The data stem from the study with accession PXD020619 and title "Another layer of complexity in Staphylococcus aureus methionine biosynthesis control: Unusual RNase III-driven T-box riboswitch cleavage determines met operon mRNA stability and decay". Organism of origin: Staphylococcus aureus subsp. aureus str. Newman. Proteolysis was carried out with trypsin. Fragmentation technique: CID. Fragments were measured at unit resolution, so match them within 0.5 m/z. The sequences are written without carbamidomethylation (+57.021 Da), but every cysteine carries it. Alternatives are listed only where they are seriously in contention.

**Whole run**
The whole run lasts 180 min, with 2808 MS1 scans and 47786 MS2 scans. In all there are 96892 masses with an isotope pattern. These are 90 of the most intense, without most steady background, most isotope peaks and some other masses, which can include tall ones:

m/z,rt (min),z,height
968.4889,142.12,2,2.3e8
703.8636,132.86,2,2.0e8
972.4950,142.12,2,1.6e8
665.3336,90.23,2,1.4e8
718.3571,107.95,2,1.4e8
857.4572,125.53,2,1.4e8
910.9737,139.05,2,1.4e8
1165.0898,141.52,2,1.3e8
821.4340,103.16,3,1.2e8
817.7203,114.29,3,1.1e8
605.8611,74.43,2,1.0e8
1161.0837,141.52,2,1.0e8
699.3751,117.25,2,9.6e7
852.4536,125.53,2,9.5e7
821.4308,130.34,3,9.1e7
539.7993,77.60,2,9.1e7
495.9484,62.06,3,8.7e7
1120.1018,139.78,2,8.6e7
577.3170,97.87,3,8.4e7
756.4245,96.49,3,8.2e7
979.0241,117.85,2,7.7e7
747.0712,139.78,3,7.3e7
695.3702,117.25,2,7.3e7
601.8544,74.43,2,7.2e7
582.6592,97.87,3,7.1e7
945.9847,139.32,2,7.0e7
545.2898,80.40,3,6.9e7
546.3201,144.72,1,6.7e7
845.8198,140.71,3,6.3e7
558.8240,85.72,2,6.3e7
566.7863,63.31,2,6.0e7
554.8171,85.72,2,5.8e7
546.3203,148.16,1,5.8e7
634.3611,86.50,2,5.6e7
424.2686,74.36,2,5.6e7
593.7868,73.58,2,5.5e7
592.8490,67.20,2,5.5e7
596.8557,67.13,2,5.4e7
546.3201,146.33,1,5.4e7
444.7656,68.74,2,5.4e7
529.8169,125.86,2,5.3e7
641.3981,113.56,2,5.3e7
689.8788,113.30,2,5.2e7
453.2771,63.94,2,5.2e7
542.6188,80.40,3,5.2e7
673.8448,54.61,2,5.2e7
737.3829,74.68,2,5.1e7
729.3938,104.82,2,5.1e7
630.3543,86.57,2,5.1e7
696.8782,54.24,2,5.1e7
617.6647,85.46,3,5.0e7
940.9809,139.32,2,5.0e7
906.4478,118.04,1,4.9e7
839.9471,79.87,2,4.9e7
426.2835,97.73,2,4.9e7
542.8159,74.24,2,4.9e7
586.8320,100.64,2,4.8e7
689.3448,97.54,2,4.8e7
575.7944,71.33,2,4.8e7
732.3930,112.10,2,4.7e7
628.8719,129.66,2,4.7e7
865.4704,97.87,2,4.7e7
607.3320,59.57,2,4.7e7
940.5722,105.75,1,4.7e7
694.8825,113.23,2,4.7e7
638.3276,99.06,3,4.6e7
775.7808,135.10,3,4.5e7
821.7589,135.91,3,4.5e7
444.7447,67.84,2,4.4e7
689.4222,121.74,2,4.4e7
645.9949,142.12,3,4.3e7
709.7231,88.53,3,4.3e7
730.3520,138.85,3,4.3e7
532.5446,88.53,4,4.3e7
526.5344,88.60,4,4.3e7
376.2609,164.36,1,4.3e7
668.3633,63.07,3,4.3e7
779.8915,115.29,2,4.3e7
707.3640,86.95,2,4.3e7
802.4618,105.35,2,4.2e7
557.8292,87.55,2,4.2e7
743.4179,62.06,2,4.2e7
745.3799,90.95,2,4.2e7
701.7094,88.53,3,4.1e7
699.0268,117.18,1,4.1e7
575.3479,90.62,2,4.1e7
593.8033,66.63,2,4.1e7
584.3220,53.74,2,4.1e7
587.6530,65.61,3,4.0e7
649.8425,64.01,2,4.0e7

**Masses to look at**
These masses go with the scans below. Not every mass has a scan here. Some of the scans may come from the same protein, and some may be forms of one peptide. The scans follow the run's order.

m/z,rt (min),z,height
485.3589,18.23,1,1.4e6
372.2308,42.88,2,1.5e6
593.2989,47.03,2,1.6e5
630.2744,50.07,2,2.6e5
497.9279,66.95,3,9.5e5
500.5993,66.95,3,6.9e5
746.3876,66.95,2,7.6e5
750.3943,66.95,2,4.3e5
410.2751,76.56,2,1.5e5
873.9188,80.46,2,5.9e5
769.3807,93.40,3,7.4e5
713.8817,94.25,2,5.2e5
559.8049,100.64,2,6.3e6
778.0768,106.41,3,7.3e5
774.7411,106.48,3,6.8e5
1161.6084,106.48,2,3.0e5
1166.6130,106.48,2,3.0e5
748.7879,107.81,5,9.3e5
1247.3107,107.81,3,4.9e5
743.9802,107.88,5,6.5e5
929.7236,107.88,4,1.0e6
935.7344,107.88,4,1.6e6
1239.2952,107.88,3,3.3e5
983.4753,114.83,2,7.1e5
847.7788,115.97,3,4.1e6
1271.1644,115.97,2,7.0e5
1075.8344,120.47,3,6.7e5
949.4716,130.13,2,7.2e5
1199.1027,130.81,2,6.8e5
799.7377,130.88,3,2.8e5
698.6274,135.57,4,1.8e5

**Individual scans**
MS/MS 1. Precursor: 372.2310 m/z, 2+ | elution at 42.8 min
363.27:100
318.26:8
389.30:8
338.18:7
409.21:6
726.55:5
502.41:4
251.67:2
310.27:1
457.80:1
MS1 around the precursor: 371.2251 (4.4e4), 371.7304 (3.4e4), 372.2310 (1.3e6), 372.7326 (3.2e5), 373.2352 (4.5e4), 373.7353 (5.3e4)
Sequence: IAVAFSK(+8) (doubtful)
From: Pseudouridine-5'-phosphate glycosidase (indA, J7RFH8), if the peptide is right
Ions assigned: 363.27 is precursor-H2O++, 389.30 is y3+, 338.18 is b4-NH3+, 502.41 is b5+

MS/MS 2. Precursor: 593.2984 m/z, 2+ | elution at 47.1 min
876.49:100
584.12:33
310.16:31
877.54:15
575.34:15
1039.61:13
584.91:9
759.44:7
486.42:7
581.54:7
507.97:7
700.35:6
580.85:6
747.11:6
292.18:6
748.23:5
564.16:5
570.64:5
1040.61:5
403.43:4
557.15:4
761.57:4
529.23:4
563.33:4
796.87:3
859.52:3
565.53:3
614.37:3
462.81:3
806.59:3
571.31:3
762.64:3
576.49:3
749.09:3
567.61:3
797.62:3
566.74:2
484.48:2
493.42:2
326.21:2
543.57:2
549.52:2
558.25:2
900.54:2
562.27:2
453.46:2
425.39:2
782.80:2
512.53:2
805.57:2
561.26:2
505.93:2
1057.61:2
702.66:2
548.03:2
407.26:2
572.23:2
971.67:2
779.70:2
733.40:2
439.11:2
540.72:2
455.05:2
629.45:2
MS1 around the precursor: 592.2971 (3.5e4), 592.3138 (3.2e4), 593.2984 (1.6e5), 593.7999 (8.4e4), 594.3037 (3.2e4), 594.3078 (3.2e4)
Sequence: RISEAGFDYK (confident)
From: Uncharacterized protein (NWMN_1635, A0A0H3KDC8)
Ions assigned: 876.49 is b8+, 584.12 is precursor-H2O++, 310.16 is y2+, 877.54 is b8+ M+1, 1039.61 is b9+, 486.42 is b4+, 700.35 is y6+, 292.18 is y2-H2O+, 1040.61 is b9+ M+1, 761.57 is b7+, 859.52 is b8-NH3+, 614.37 is b6+, 425.39 is y3+, 407.26 is y3-H2O+

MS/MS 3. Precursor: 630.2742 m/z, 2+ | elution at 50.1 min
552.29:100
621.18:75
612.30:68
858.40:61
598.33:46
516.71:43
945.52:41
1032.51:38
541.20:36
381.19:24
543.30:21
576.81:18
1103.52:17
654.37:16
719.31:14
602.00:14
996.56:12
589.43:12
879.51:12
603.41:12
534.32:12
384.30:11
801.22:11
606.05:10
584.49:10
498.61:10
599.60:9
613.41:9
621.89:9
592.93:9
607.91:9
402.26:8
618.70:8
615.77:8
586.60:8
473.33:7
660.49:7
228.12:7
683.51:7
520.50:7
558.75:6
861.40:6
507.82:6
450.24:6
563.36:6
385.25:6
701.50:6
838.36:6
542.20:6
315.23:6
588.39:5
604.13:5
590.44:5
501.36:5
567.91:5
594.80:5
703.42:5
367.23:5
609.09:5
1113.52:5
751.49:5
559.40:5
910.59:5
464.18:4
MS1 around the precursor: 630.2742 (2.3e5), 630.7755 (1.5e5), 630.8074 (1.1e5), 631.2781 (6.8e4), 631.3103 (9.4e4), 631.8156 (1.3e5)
Sequence: GVASSGM(ox)ICSM(ox)K (confident)
From: Uncharacterized protein (NWMN_1635, A0A0H3KDC8)
Ions assigned: 552.29 is y10++, 621.18 is precursor-H2O++, 858.40 is y7+, 516.71 is y9++, 945.52 is y8+, 1032.51 is y9+, 541.20 is y4+, 381.19 is y3+, 543.30 is y10-H2O++, 1103.52 is y10+, 654.37 is y5+, 719.31 is b8+, 602.00 is y11++, 879.51 is b9+, 384.30 is b5-H2O+, 801.22 is y6+, 592.93 is y11-H2O++, 402.26 is b5+, 473.33 is y8++, 228.12 is b3+, 861.40 is b9-H2O+, 701.50 is b8-H2O+, 542.20 is y4+ M+1, 315.23 is b4+, 588.39 is b7-H2O+, 1113.52 is b11+

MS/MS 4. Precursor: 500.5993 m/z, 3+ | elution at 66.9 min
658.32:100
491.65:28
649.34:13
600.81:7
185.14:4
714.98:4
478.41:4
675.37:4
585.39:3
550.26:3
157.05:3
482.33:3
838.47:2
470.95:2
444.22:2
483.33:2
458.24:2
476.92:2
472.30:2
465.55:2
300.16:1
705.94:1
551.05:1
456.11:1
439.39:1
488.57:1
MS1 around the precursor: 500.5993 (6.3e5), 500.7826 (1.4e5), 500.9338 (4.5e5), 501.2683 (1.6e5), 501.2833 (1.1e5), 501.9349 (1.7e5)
Sequence: ALDTTHYILTESK(+8) (confident)
From: 2,3-bisphosphoglycerate-dependent phosphoglycerate mutase (gpmA, A6QJQ5)
Ions assigned: 658.32 is y11++, 491.65 is y8-NH3++, 649.34 is y11-H2O++, 600.81 is y10++, 185.14 is b2+, 714.98 is y12++, 585.39 is y5+, 550.26 is y9++, 157.05 is a2+, 300.16 is b3+

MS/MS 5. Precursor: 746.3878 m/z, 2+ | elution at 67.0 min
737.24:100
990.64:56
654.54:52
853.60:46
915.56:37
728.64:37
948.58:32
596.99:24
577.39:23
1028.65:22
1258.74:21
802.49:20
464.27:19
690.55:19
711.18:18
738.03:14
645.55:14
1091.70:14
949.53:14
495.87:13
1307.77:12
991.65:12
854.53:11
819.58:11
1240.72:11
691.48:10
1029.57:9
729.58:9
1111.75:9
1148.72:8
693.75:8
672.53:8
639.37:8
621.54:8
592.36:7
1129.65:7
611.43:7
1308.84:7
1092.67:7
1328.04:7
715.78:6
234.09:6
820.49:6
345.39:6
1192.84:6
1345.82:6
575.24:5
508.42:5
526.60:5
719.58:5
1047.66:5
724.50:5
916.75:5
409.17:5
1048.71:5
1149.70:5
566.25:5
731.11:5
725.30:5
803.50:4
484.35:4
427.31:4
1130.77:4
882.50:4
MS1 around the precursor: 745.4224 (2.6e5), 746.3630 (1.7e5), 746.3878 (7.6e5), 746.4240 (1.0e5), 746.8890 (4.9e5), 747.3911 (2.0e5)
Against scan 4, the neutral mass is about 8.02 Da lighter. Moved by the same mass, divided by the ion's charge: that scan's y5+ to 577.39, y10++ to 596.99, y11++ to 654.54, y12++ to 711.18.
Sequence: ALDTTHYILTESK (confident)
From: 2,3-bisphosphoglycerate-dependent phosphoglycerate mutase (gpmA, A6QJQ5)
Ions assigned: 737.24 is precursor-H2O++, 990.64 is y8+, 654.54 is y11++, 853.60 is y7+, 915.56 is b8+, 596.99 is y10++, 577.39 is y5+, 1028.65 is b9+, 1258.74 is b11+, 802.49 is b7+, 464.27 is y4+, 690.55 is y6+, 711.18 is y12++, 645.55 is y11-H2O++, 1091.70 is y9+, 495.87 is y8++, 1307.77 is y11+, 991.65 is y8+ M+1, 854.53 is y7+ M+1, 1240.72 is b11-H2O+, 691.48 is y6+ M+1, 1029.57 is b9+ M+1, 1111.75 is b10-H2O+, 672.53 is y6-H2O+, 639.37 is b6+, 621.54 is b6-H2O+, 1129.65 is b10+, 611.43 is a6+, 1308.84 is y11+ M+1, 1092.67 is y9+ M+1, 1192.84 is y10+, 1345.82 is b12+, 916.75 is b8+ M+1, 803.50 is b7+ M+1, 484.35 is b5-H2O+, 427.31 is y7++, 1130.77 is b10+ M+1

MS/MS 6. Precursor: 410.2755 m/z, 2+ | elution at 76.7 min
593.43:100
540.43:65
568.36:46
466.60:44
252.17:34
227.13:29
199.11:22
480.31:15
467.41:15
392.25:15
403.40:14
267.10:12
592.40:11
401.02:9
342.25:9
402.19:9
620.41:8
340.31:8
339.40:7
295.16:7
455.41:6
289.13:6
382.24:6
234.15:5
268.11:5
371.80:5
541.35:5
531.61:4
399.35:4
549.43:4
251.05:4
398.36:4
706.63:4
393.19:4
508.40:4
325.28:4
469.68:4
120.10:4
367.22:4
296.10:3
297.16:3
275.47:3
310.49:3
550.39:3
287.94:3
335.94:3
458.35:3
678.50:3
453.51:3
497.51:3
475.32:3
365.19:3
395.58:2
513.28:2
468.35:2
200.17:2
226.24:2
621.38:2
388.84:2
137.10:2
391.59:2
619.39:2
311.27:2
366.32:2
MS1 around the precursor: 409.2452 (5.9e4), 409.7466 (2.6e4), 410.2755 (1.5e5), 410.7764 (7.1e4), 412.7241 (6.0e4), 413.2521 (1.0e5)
Sequence: LLLIDPK(+8) (confident)
From: FtsK/SpoIIIE (DNA translocase stage III) family protein (NWMN_1634, A0A0H3K908)
Ions assigned: 593.43 is y5+, 540.43 is a5+, 568.36 is b5+, 252.17 is y2+, 227.13 is b2+, 199.11 is a2+, 480.31 is y4+, 340.31 is b3+, 234.15 is y2-H2O+, 367.22 is y3+, 137.10 is y1-H2O+

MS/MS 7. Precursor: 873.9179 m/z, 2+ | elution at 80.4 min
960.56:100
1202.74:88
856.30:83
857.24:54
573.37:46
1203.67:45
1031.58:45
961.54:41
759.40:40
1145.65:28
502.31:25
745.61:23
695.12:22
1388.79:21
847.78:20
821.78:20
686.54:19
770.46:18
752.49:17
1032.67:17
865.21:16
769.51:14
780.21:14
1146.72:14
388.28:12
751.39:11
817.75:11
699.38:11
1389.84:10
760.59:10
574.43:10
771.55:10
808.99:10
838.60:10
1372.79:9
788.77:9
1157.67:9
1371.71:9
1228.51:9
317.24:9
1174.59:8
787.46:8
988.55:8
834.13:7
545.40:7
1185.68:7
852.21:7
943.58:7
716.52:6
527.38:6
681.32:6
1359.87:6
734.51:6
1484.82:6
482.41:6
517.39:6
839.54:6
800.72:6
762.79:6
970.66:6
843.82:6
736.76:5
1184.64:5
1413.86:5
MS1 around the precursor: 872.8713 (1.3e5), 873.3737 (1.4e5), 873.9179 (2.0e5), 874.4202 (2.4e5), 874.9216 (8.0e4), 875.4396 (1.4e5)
Sequence: IGSTWGNASNWANAAAR (confident)
From: Staphylococcal secretory antigen ssaA2 (ssaA2, Q99RX4)
Ions assigned: 960.56 is y9+, 1202.74 is y12+, 573.37 is y6+, 1203.67 is y12+ M+1, 1031.58 is y10+, 961.54 is y9+ M+1, 759.40 is y7+, 1145.65 is y11+, 502.31 is y5+, 745.61 is y14++, 695.12 is y13++, 1388.79 is y13+, 770.46 is b8-NH3+, 1032.67 is y10+ M+1, 865.21 is precursor-H2O++, 769.51 is b8-H2O+, 1146.72 is y11+ M+1, 388.28 is y4+, 817.75 is y16++, 699.38 is b7-NH3+, 1389.84 is y13+ M+1, 760.59 is y7+ M+1, 574.43 is y6+ M+1, 771.55 is b8-NH3+ M+1, 1372.79 is y13-NH3+ M+1, 1157.67 is b11-NH3+, 1371.71 is y13-NH3+, 317.24 is y3+, 1174.59 is b11+, 787.46 is b8+, 988.55 is b10+, 545.40 is b5+, 1185.68 is y12-NH3+, 943.58 is y9-NH3+, 716.52 is b7+, 527.38 is b5-H2O+, 1359.87 is b13+, 1484.82 is b15-NH3+, 517.39 is a5+, 1184.64 is y12-H2O+

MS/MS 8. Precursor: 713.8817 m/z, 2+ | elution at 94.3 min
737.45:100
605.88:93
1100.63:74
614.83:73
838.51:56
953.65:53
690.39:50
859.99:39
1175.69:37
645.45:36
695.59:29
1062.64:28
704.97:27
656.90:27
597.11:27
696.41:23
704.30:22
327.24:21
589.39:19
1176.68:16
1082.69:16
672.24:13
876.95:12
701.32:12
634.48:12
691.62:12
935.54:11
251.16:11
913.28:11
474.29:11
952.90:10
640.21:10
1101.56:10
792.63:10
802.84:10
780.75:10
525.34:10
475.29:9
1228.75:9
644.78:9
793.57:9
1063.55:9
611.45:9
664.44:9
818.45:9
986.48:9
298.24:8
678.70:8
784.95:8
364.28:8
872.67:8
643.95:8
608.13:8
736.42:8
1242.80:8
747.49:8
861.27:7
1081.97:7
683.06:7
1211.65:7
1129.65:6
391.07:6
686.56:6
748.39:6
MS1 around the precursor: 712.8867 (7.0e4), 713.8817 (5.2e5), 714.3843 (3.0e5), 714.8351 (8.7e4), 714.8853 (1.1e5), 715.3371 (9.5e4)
Sequence: VVQFDTPDNILR(+10) (confident)
From: Quaternary amine transport ATP-binding protein (opuCA, A0A0H3KAE1)
Ions assigned: 737.45 is y6+, 605.88 is y10-H2O++, 1100.63 is y9+, 614.83 is y10++, 838.51 is y7+, 953.65 is y8+, 690.39 is b6+, 704.97 is precursor-H2O++, 327.24 is b3+, 589.39 is b5+, 935.54 is y8-H2O+, 474.29 is b4+, 1101.56 is y9+ M+1, 525.34 is y4+, 1228.75 is y10+, 664.44 is y11++, 298.24 is y2+, 1242.80 is b11+, 1211.65 is y10-NH3+, 1129.65 is b10+

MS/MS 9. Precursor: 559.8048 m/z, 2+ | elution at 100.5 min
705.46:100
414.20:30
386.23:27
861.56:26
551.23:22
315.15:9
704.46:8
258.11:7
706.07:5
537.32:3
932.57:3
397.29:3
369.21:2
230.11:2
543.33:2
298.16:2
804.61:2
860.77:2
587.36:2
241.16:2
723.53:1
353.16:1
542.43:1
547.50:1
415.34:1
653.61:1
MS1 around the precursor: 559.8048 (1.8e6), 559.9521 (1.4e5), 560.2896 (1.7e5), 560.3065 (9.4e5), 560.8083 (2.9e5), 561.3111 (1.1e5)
Sequence: DAARYGALPGK (tentative)
From: Uncharacterized protein (QU38_02295, A0AA40JQ26), if the peptide is right
Ions assigned: 705.46 is y7+, 414.20 is b4+ or y4+, 386.23 is a4+, 861.56 is y8+, 258.11 is b3+, 932.57 is y9+, 230.11 is a3+

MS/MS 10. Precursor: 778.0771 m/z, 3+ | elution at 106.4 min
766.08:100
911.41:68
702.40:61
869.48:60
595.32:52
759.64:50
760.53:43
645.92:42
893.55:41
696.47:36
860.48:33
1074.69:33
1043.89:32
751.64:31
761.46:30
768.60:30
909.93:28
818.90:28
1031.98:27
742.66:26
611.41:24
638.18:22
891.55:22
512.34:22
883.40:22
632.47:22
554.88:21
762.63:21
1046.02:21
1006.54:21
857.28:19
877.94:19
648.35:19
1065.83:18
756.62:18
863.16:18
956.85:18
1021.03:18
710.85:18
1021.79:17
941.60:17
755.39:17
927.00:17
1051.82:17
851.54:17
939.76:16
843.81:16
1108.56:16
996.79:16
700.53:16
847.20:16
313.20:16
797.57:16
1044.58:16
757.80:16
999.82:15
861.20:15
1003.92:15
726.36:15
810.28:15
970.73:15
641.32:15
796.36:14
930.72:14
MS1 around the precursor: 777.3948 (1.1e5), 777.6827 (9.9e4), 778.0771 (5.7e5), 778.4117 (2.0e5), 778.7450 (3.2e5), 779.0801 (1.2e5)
Sequence: HFNIPIEAEGLSINTTPEAIR(+10) (confident)
From: 3-phosphoshikimate 1-carboxyvinyltransferase (aroA, A6QH15)
Ions assigned: 911.41 is y8+, 702.40 is b13-H2O++, 869.48 is b16++, 595.32 is y5+, 759.64 is b14-H2O++, 645.92 is b12-H2O++, 696.47 is y6+, 860.48 is b16-H2O++, 1074.69 is b20++, 768.60 is b14++, 818.90 is b15++, 611.41 is b11++, 512.34 is b4+, 554.88 is b10++, 1006.54 is y9-H2O+, 851.54 is b7+, 1108.56 is b10+, 797.57 is y7+, 641.32 is y12++

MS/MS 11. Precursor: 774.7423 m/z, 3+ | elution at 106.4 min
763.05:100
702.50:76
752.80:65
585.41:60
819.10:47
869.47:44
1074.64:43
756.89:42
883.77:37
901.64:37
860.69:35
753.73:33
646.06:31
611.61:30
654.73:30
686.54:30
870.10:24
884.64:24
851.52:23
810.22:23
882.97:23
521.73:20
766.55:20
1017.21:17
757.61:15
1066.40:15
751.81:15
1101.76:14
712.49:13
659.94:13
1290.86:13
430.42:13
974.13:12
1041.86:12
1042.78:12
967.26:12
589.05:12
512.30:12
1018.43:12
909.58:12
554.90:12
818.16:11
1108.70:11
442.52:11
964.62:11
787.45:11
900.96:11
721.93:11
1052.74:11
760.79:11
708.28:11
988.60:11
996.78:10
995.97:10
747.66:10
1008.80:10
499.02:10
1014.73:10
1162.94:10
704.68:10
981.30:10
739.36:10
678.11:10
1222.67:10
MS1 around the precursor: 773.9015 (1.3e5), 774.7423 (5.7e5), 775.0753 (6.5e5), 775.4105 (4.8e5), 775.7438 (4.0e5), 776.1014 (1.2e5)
Relative to scan 10, this peptide measures about 10.00 Da lighter. The peaks in common include that scan's b4+, b7+, b10+, b10++, b11++, b15++, b16++ and b20++. Shifted by that mass: scan 10's y5+ to 585.41, y6+ to 686.54, y7+ to 787.45, y8+ to 901.64.
Sequence: HFNIPIEAEGLSINTTPEAIR (confident)
From: 3-phosphoshikimate 1-carboxyvinyltransferase (aroA, A6QH15)
Ions assigned: 702.50 is b13-H2O++, 585.41 is y5+, 819.10 is b15++, 869.47 is b16++, 1074.64 is b20++, 901.64 is y8+, 860.69 is b16-H2O++, 646.06 is b12-H2O++, 611.61 is b11++, 686.54 is y6+, 851.52 is b7+, 1101.76 is y10+, 512.30 is b4+, 554.90 is b10++, 1108.70 is b10+, 787.45 is y7+, 1014.73 is y9+

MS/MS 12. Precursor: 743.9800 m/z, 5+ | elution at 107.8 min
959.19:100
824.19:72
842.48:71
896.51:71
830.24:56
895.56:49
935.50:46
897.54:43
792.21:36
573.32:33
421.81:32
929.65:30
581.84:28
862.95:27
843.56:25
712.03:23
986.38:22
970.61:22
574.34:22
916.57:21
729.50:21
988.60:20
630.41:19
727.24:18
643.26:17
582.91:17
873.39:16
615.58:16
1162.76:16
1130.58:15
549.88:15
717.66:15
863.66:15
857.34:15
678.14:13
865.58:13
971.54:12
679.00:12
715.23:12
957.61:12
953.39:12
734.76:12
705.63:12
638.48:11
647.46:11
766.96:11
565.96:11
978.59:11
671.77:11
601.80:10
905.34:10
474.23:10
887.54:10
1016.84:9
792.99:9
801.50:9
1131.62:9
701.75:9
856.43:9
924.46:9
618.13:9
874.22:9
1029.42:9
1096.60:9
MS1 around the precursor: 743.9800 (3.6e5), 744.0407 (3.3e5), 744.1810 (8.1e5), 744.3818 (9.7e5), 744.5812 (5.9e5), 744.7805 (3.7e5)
Sequence: DKHPDADKLSVLNVNVGNDTLQIVCGAPNVEAGQK (fairly confident)
From: Uncharacterized protein (NWMN_1635, A0A0H3KDC8)
Ions assigned: 959.19 is b18++, 824.19 is b15++, 842.48 is y8+, 935.50 is b26+++, 792.21 is b22+++, 421.81 is y8++, 843.56 is y8+ M+1, 986.38 is y19++, 970.61 is y10+, 1130.58 is y11+, 717.66 is b13++, 971.54 is y10+ M+1, 957.61 is y18++, 766.96 is b14++, 565.96 is y11++, 1016.84 is b19++, 1131.62 is y11+ M+1

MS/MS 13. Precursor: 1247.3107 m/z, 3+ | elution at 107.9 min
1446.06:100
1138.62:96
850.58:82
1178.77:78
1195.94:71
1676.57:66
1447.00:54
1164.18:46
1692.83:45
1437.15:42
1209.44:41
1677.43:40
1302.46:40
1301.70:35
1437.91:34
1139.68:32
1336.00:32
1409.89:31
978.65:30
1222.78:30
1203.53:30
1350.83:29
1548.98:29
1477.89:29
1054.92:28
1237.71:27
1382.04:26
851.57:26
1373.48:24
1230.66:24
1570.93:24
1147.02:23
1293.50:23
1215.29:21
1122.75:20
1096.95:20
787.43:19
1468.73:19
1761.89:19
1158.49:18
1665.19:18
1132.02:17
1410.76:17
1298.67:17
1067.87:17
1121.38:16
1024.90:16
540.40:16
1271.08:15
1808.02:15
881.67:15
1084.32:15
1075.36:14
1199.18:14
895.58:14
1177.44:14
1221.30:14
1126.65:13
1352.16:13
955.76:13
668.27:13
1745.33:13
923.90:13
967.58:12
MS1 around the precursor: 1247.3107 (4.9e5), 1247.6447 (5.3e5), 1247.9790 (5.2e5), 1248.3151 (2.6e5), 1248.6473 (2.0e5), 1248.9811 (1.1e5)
Sequence: DK(+8)HPDADK(+8)LSVLNVNVGNDTLQIVCGAPNVEAGQK(+8) (confident)
From: Uncharacterized protein (NWMN_1635, A0A0H3KDC8)
Ions assigned: 1446.06 is b27++, 1138.62 is y11+, 850.58 is y8+, 1195.94 is b22++, 1676.57 is y32++, 1692.83 is y16+, 1209.44 is y34+++, 1301.70 is b24++, 1139.68 is y11+ M+1, 978.65 is y10+, 1222.78 is b11+, 1350.83 is y13+, 1548.98 is b14+, 1237.71 is y12+, 1382.04 is b25++, 851.57 is y8+ M+1, 1122.75 is b21-H2O++, 1096.95 is y21++, 787.43 is b7+, 1132.02 is b21++, 1067.87 is b30+++, 1024.90 is b19++, 540.40 is y5+, 1808.02 is y17+, 881.67 is b16++, 1075.36 is b20++, 895.58 is a8+ or y17-H2O++, 1745.33 is y33++

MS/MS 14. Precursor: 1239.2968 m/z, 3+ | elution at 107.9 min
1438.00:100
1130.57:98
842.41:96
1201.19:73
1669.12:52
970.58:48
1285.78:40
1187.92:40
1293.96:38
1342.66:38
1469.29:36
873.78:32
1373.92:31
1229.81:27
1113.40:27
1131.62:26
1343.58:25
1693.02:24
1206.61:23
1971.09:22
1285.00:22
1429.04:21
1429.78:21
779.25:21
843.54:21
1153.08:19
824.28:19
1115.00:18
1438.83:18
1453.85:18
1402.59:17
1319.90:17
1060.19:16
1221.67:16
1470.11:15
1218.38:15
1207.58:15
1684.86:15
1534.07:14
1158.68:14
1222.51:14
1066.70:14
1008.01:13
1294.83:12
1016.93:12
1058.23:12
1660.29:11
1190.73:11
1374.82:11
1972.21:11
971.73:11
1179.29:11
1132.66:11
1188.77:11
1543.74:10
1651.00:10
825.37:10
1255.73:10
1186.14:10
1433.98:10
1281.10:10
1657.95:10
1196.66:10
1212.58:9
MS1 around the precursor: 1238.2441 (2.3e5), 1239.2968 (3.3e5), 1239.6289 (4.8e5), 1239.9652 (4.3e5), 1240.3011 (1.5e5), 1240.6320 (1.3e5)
The same neutral mass as scan 12, at another charge and at about the same time. Shared peaks include that scan's b19++, y8+, y10+ and y11+.
Sequence: DKHPDADKLSVLNVNVGNDTLQIVCGAPNVEAGQK (fairly confident)
From: Uncharacterized protein (NWMN_1635, A0A0H3KDC8)
Ions assigned: 1438.00 is b27++, 1130.57 is y11+, 842.41 is y8+, 1201.19 is y34+++, 970.58 is y10+, 1187.92 is b22++, 1293.96 is b24++, 1342.66 is y13+, 1469.29 is y28++, 873.78 is b16++, 1373.92 is b25++, 1229.81 is y12+, 1131.62 is y11+ M+1, 1343.58 is y13+ M+1, 1693.02 is b32++, 1206.61 is b11+, 1971.09 is y19+, 779.25 is b7+, 843.54 is y8+ M+1, 1402.59 is b26++, 1319.90 is b12+, 1207.58 is b11+ M+1, 1684.86 is y16+, 1016.93 is b19++, 1058.23 is b20-H2O++, 1972.21 is y19+ M+1, 971.73 is y10+ M+1, 1543.74 is b29++, 1255.73 is y24++, 1212.58 is y12-NH3+

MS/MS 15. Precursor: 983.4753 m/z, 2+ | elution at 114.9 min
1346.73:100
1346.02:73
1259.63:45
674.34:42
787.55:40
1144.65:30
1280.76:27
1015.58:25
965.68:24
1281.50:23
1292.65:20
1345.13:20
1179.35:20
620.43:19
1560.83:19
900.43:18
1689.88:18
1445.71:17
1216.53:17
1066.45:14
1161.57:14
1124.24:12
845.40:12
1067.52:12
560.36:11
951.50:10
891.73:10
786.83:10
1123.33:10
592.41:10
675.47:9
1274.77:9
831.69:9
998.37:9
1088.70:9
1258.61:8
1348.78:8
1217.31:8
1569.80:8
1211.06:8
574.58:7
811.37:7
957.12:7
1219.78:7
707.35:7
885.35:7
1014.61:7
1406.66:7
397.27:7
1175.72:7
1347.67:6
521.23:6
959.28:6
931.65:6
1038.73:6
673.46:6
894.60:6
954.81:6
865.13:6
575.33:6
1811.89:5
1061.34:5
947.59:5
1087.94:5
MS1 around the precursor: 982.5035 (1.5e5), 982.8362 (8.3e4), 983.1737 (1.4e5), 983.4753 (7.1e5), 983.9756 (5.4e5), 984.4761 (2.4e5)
Sequence: YLEDVSDEDIINYEIK(+8) (confident)
From: 2,3-bisphosphoglycerate-dependent phosphoglycerate mutase (gpmA, A6QJQ5)
Ions assigned: 1346.73 is y11+, 1259.63 is y10+, 674.34 is y5+, 787.55 is y6+, 1144.65 is y9+, 1015.58 is y8+, 1292.65 is b11+, 620.43 is b5+, 1560.83 is y13+, 900.43 is y7+, 1689.88 is y14+, 1445.71 is y12+, 1066.45 is b9+, 1161.57 is b10-H2O+, 845.40 is y14++, 1067.52 is b9+ M+1, 560.36 is y4+, 951.50 is b8+, 592.41 is a5+, 675.47 is y5+ M+1, 1569.80 is b13+, 707.35 is b6+, 1406.66 is b12+, 397.27 is y3+, 1347.67 is y11+ M+1, 521.23 is b4+, 1811.89 is b15+

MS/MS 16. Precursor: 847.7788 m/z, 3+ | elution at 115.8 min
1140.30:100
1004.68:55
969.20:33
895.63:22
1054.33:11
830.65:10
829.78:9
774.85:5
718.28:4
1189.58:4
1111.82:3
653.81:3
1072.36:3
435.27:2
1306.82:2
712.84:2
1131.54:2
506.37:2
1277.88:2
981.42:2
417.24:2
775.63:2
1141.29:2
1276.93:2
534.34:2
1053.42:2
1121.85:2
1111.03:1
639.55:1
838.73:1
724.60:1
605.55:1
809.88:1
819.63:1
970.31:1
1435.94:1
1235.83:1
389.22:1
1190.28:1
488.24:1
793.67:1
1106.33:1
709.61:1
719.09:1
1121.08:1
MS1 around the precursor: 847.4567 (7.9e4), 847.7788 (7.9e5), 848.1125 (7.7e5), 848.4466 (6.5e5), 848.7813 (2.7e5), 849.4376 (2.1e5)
Sequence: YVGDVAFLQIEPVEGELNYNK(+8)K(+8) (confident)
From: Uncharacterized protein (NWMN_1635, A0A0H3KDC8)
Ions assigned: 1140.30 is y20++, 1004.68 is y17++, 969.20 is y16++, 895.63 is y15++, 1054.33 is y18++, 829.78 is y14-H2O++, 774.85 is y13++, 718.28 is y12++, 1189.58 is y21++, 1111.82 is y19++, 653.81 is y11++, 435.27 is b4+, 1306.82 is y11+, 506.37 is a5+

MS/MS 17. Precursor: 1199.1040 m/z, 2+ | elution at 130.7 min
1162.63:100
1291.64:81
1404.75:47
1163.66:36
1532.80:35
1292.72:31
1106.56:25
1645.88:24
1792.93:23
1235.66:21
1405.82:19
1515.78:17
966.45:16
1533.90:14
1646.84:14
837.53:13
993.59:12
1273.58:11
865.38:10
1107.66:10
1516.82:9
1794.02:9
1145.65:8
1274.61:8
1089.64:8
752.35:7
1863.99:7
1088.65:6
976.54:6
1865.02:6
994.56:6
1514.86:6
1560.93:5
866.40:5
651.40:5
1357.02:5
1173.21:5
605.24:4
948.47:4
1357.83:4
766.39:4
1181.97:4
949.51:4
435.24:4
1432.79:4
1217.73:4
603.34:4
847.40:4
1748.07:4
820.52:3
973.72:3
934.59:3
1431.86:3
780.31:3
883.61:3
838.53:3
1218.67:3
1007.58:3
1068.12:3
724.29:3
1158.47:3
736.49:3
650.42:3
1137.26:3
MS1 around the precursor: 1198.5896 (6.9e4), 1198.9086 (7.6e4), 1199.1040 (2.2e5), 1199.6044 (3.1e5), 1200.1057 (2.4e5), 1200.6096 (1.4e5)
Relative to scan 16, the neutral mass is about 144.12 Da lighter. The peaks in common include that scan's b4+. Shifted by that mass, divided by the ion's charge: scan 16's y11+ to 1162.63 (y10+ here), y20++ to 1068.12 (y19++ here).
Sequence: YVGDVAFLQIEPVEGELNYNK (confident)
From: Uncharacterized protein (NWMN_1635, A0A0H3KDC8)
Ions assigned: 1162.63 is y10+, 1291.64 is y11+, 1404.75 is y12+, 1163.66 is y10+ M+1, 1532.80 is y13+, 1292.72 is y11+ M+1, 1106.56 is b10+, 1645.88 is y14+, 1792.93 is y15+, 1235.66 is b11+, 1405.82 is y12+ M+1, 1515.78 is y13-NH3+, 966.45 is y8+, 1533.90 is y13+ M+1, 1646.84 is y14+ M+1, 837.53 is y7+ or a8+, 993.59 is b9+, 1273.58 is y11-H2O+, 865.38 is b8+, 1107.66 is b10+ M+1, 1516.82 is y13-NH3+ M+1, 1794.02 is y15+ M+1, 1145.65 is y10-NH3+, 1089.64 is b10-NH3+, 752.35 is b7+, 1863.99 is y16+, 1088.65 is b10-H2O+, 976.54 is b9-NH3+, 1865.02 is y16+ M+1, 994.56 is b9+ M+1, 1514.86 is y13-H2O+, 1560.93 is b14+, 866.40 is b8+ M+1, 651.40 is y5+, 605.24 is b6+, 948.47 is y8-H2O+, 435.24 is b4+, 1217.73 is b11-H2O+, 847.40 is b8-H2O+, 820.52 is y7-NH3+, 1431.86 is b13+, 780.31 is y6+, 1068.12 is y19++, 724.29 is a7+

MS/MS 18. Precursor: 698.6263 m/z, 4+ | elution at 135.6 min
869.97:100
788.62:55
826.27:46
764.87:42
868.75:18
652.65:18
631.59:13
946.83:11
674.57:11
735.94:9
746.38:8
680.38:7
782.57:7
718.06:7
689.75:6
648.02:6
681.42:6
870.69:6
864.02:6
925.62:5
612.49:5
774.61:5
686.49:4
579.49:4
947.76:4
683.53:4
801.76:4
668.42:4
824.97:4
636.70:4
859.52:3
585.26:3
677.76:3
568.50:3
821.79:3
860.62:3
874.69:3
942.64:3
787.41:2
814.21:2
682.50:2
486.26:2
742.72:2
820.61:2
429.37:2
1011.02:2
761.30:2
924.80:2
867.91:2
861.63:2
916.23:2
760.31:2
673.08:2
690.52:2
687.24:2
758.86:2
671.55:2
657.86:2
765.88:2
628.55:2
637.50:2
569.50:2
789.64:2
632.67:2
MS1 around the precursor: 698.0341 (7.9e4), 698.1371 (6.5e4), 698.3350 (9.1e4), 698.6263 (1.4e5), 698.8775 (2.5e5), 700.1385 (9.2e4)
Sequence: AIMLASLAEGVSTIYK(+8)PLLGEDCR(+10)R(+10) (confident)
From: 3-phosphoshikimate 1-carboxyvinyltransferase (aroA, A6QH15)
Ions assigned: 869.97 is y23+++ or b24+++, 788.62 is y21+++, 826.27 is y22+++, 764.87 is y20+++, 868.75 is y14++ or b17-H2O++, 631.59 is y16+++, 946.83 is y16++, 674.57 is y17+++, 735.94 is y19+++, 429.37 is b4+

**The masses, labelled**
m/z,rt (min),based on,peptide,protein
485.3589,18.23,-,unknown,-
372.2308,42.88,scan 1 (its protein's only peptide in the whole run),IAVAFSK(+8) (only a guess),"indA, if the peptide is right (rests on one peptide)"
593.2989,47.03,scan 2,RISEAGFDYK,Uncharacterized protein (A0A0H3KDC8)
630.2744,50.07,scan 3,GVASSGM(ox)ICSM(ox)K,Uncharacterized protein (A0A0H3KDC8)
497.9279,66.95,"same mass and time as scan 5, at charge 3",ALDTTHYILTESK,gpmA
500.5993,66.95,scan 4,ALDTTHYILTESK(+8),gpmA
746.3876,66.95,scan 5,ALDTTHYILTESK,gpmA
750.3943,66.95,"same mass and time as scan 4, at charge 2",ALDTTHYILTESK(+8),gpmA
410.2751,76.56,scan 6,LLLIDPK(+8),FtsK/SpoIIIE (DNA translocase stage III) family protein (A0A0H3K908)
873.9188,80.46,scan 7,IGSTWGNASNWANAAAR,ssaA2
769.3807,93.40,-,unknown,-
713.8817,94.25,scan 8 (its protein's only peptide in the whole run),VVQFDTPDNILR(+10),opuCA (rests on one peptide)
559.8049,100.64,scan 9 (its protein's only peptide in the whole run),DAARYGALPGK (only a guess),"Uncharacterized protein (A0AA40JQ26), if the peptide is right (rests on one peptide)"
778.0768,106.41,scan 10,HFNIPIEAEGLSINTTPEAIR(+10),aroA
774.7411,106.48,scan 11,HFNIPIEAEGLSINTTPEAIR,aroA
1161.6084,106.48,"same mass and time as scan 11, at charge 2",HFNIPIEAEGLSINTTPEAIR,aroA
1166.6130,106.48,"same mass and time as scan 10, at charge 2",HFNIPIEAEGLSINTTPEAIR(+10),aroA
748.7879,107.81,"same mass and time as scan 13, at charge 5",DK(+8)HPDADK(+8)LSVLNVNVGNDTLQIVCGAPNVEAGQK(+8),Uncharacterized protein (A0A0H3KDC8)
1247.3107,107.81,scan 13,DK(+8)HPDADK(+8)LSVLNVNVGNDTLQIVCGAPNVEAGQK(+8),Uncharacterized protein (A0A0H3KDC8)
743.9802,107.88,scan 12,DKHPDADKLSVLNVNVGNDTLQIVCGAPNVEAGQK,Uncharacterized protein (A0A0H3KDC8)
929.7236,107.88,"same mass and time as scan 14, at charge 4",DKHPDADKLSVLNVNVGNDTLQIVCGAPNVEAGQK,Uncharacterized protein (A0A0H3KDC8)
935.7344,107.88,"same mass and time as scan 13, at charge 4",DK(+8)HPDADK(+8)LSVLNVNVGNDTLQIVCGAPNVEAGQK(+8),Uncharacterized protein (A0A0H3KDC8)
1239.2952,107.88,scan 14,DKHPDADKLSVLNVNVGNDTLQIVCGAPNVEAGQK,Uncharacterized protein (A0A0H3KDC8)
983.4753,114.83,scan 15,YLEDVSDEDIINYEIK(+8),gpmA
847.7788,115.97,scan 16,YVGDVAFLQIEPVEGELNYNK(+8)K(+8),Uncharacterized protein (A0A0H3KDC8)
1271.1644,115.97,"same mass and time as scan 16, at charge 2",YVGDVAFLQIEPVEGELNYNK(+8)K(+8),Uncharacterized protein (A0A0H3KDC8)
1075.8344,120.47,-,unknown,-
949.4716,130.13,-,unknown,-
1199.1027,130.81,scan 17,YVGDVAFLQIEPVEGELNYNK,Uncharacterized protein (A0A0H3KDC8)
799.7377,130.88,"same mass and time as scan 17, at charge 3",YVGDVAFLQIEPVEGELNYNK,Uncharacterized protein (A0A0H3KDC8)
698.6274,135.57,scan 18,AIMLASLAEGVSTIYK(+8)PLLGEDCR(+10)R(+10),aroA

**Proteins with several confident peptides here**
- Scans 2, 3, 12, 13, 14, 16 and 17: 5 peptides of Uncharacterized protein (NWMN_1635, A0A0H3KDC8). These scans cover residues 9-30, 75-84, 102-136 and 159-170 of its 198 residues.
- Scans 4, 5 and 15: 2 peptides of 2,3-bisphosphoglycerate-dependent phosphoglycerate mutase (gpmA, A6QJQ5). These scans cover residues 61-73 and 192-207 of its 228 residues.
- Scans 10, 11 and 18: 2 peptides of 3-phosphoshikimate 1-carboxyvinyltransferase (aroA, A6QH15). These scans cover residues 29-53 and 203-223 of its 432 residues.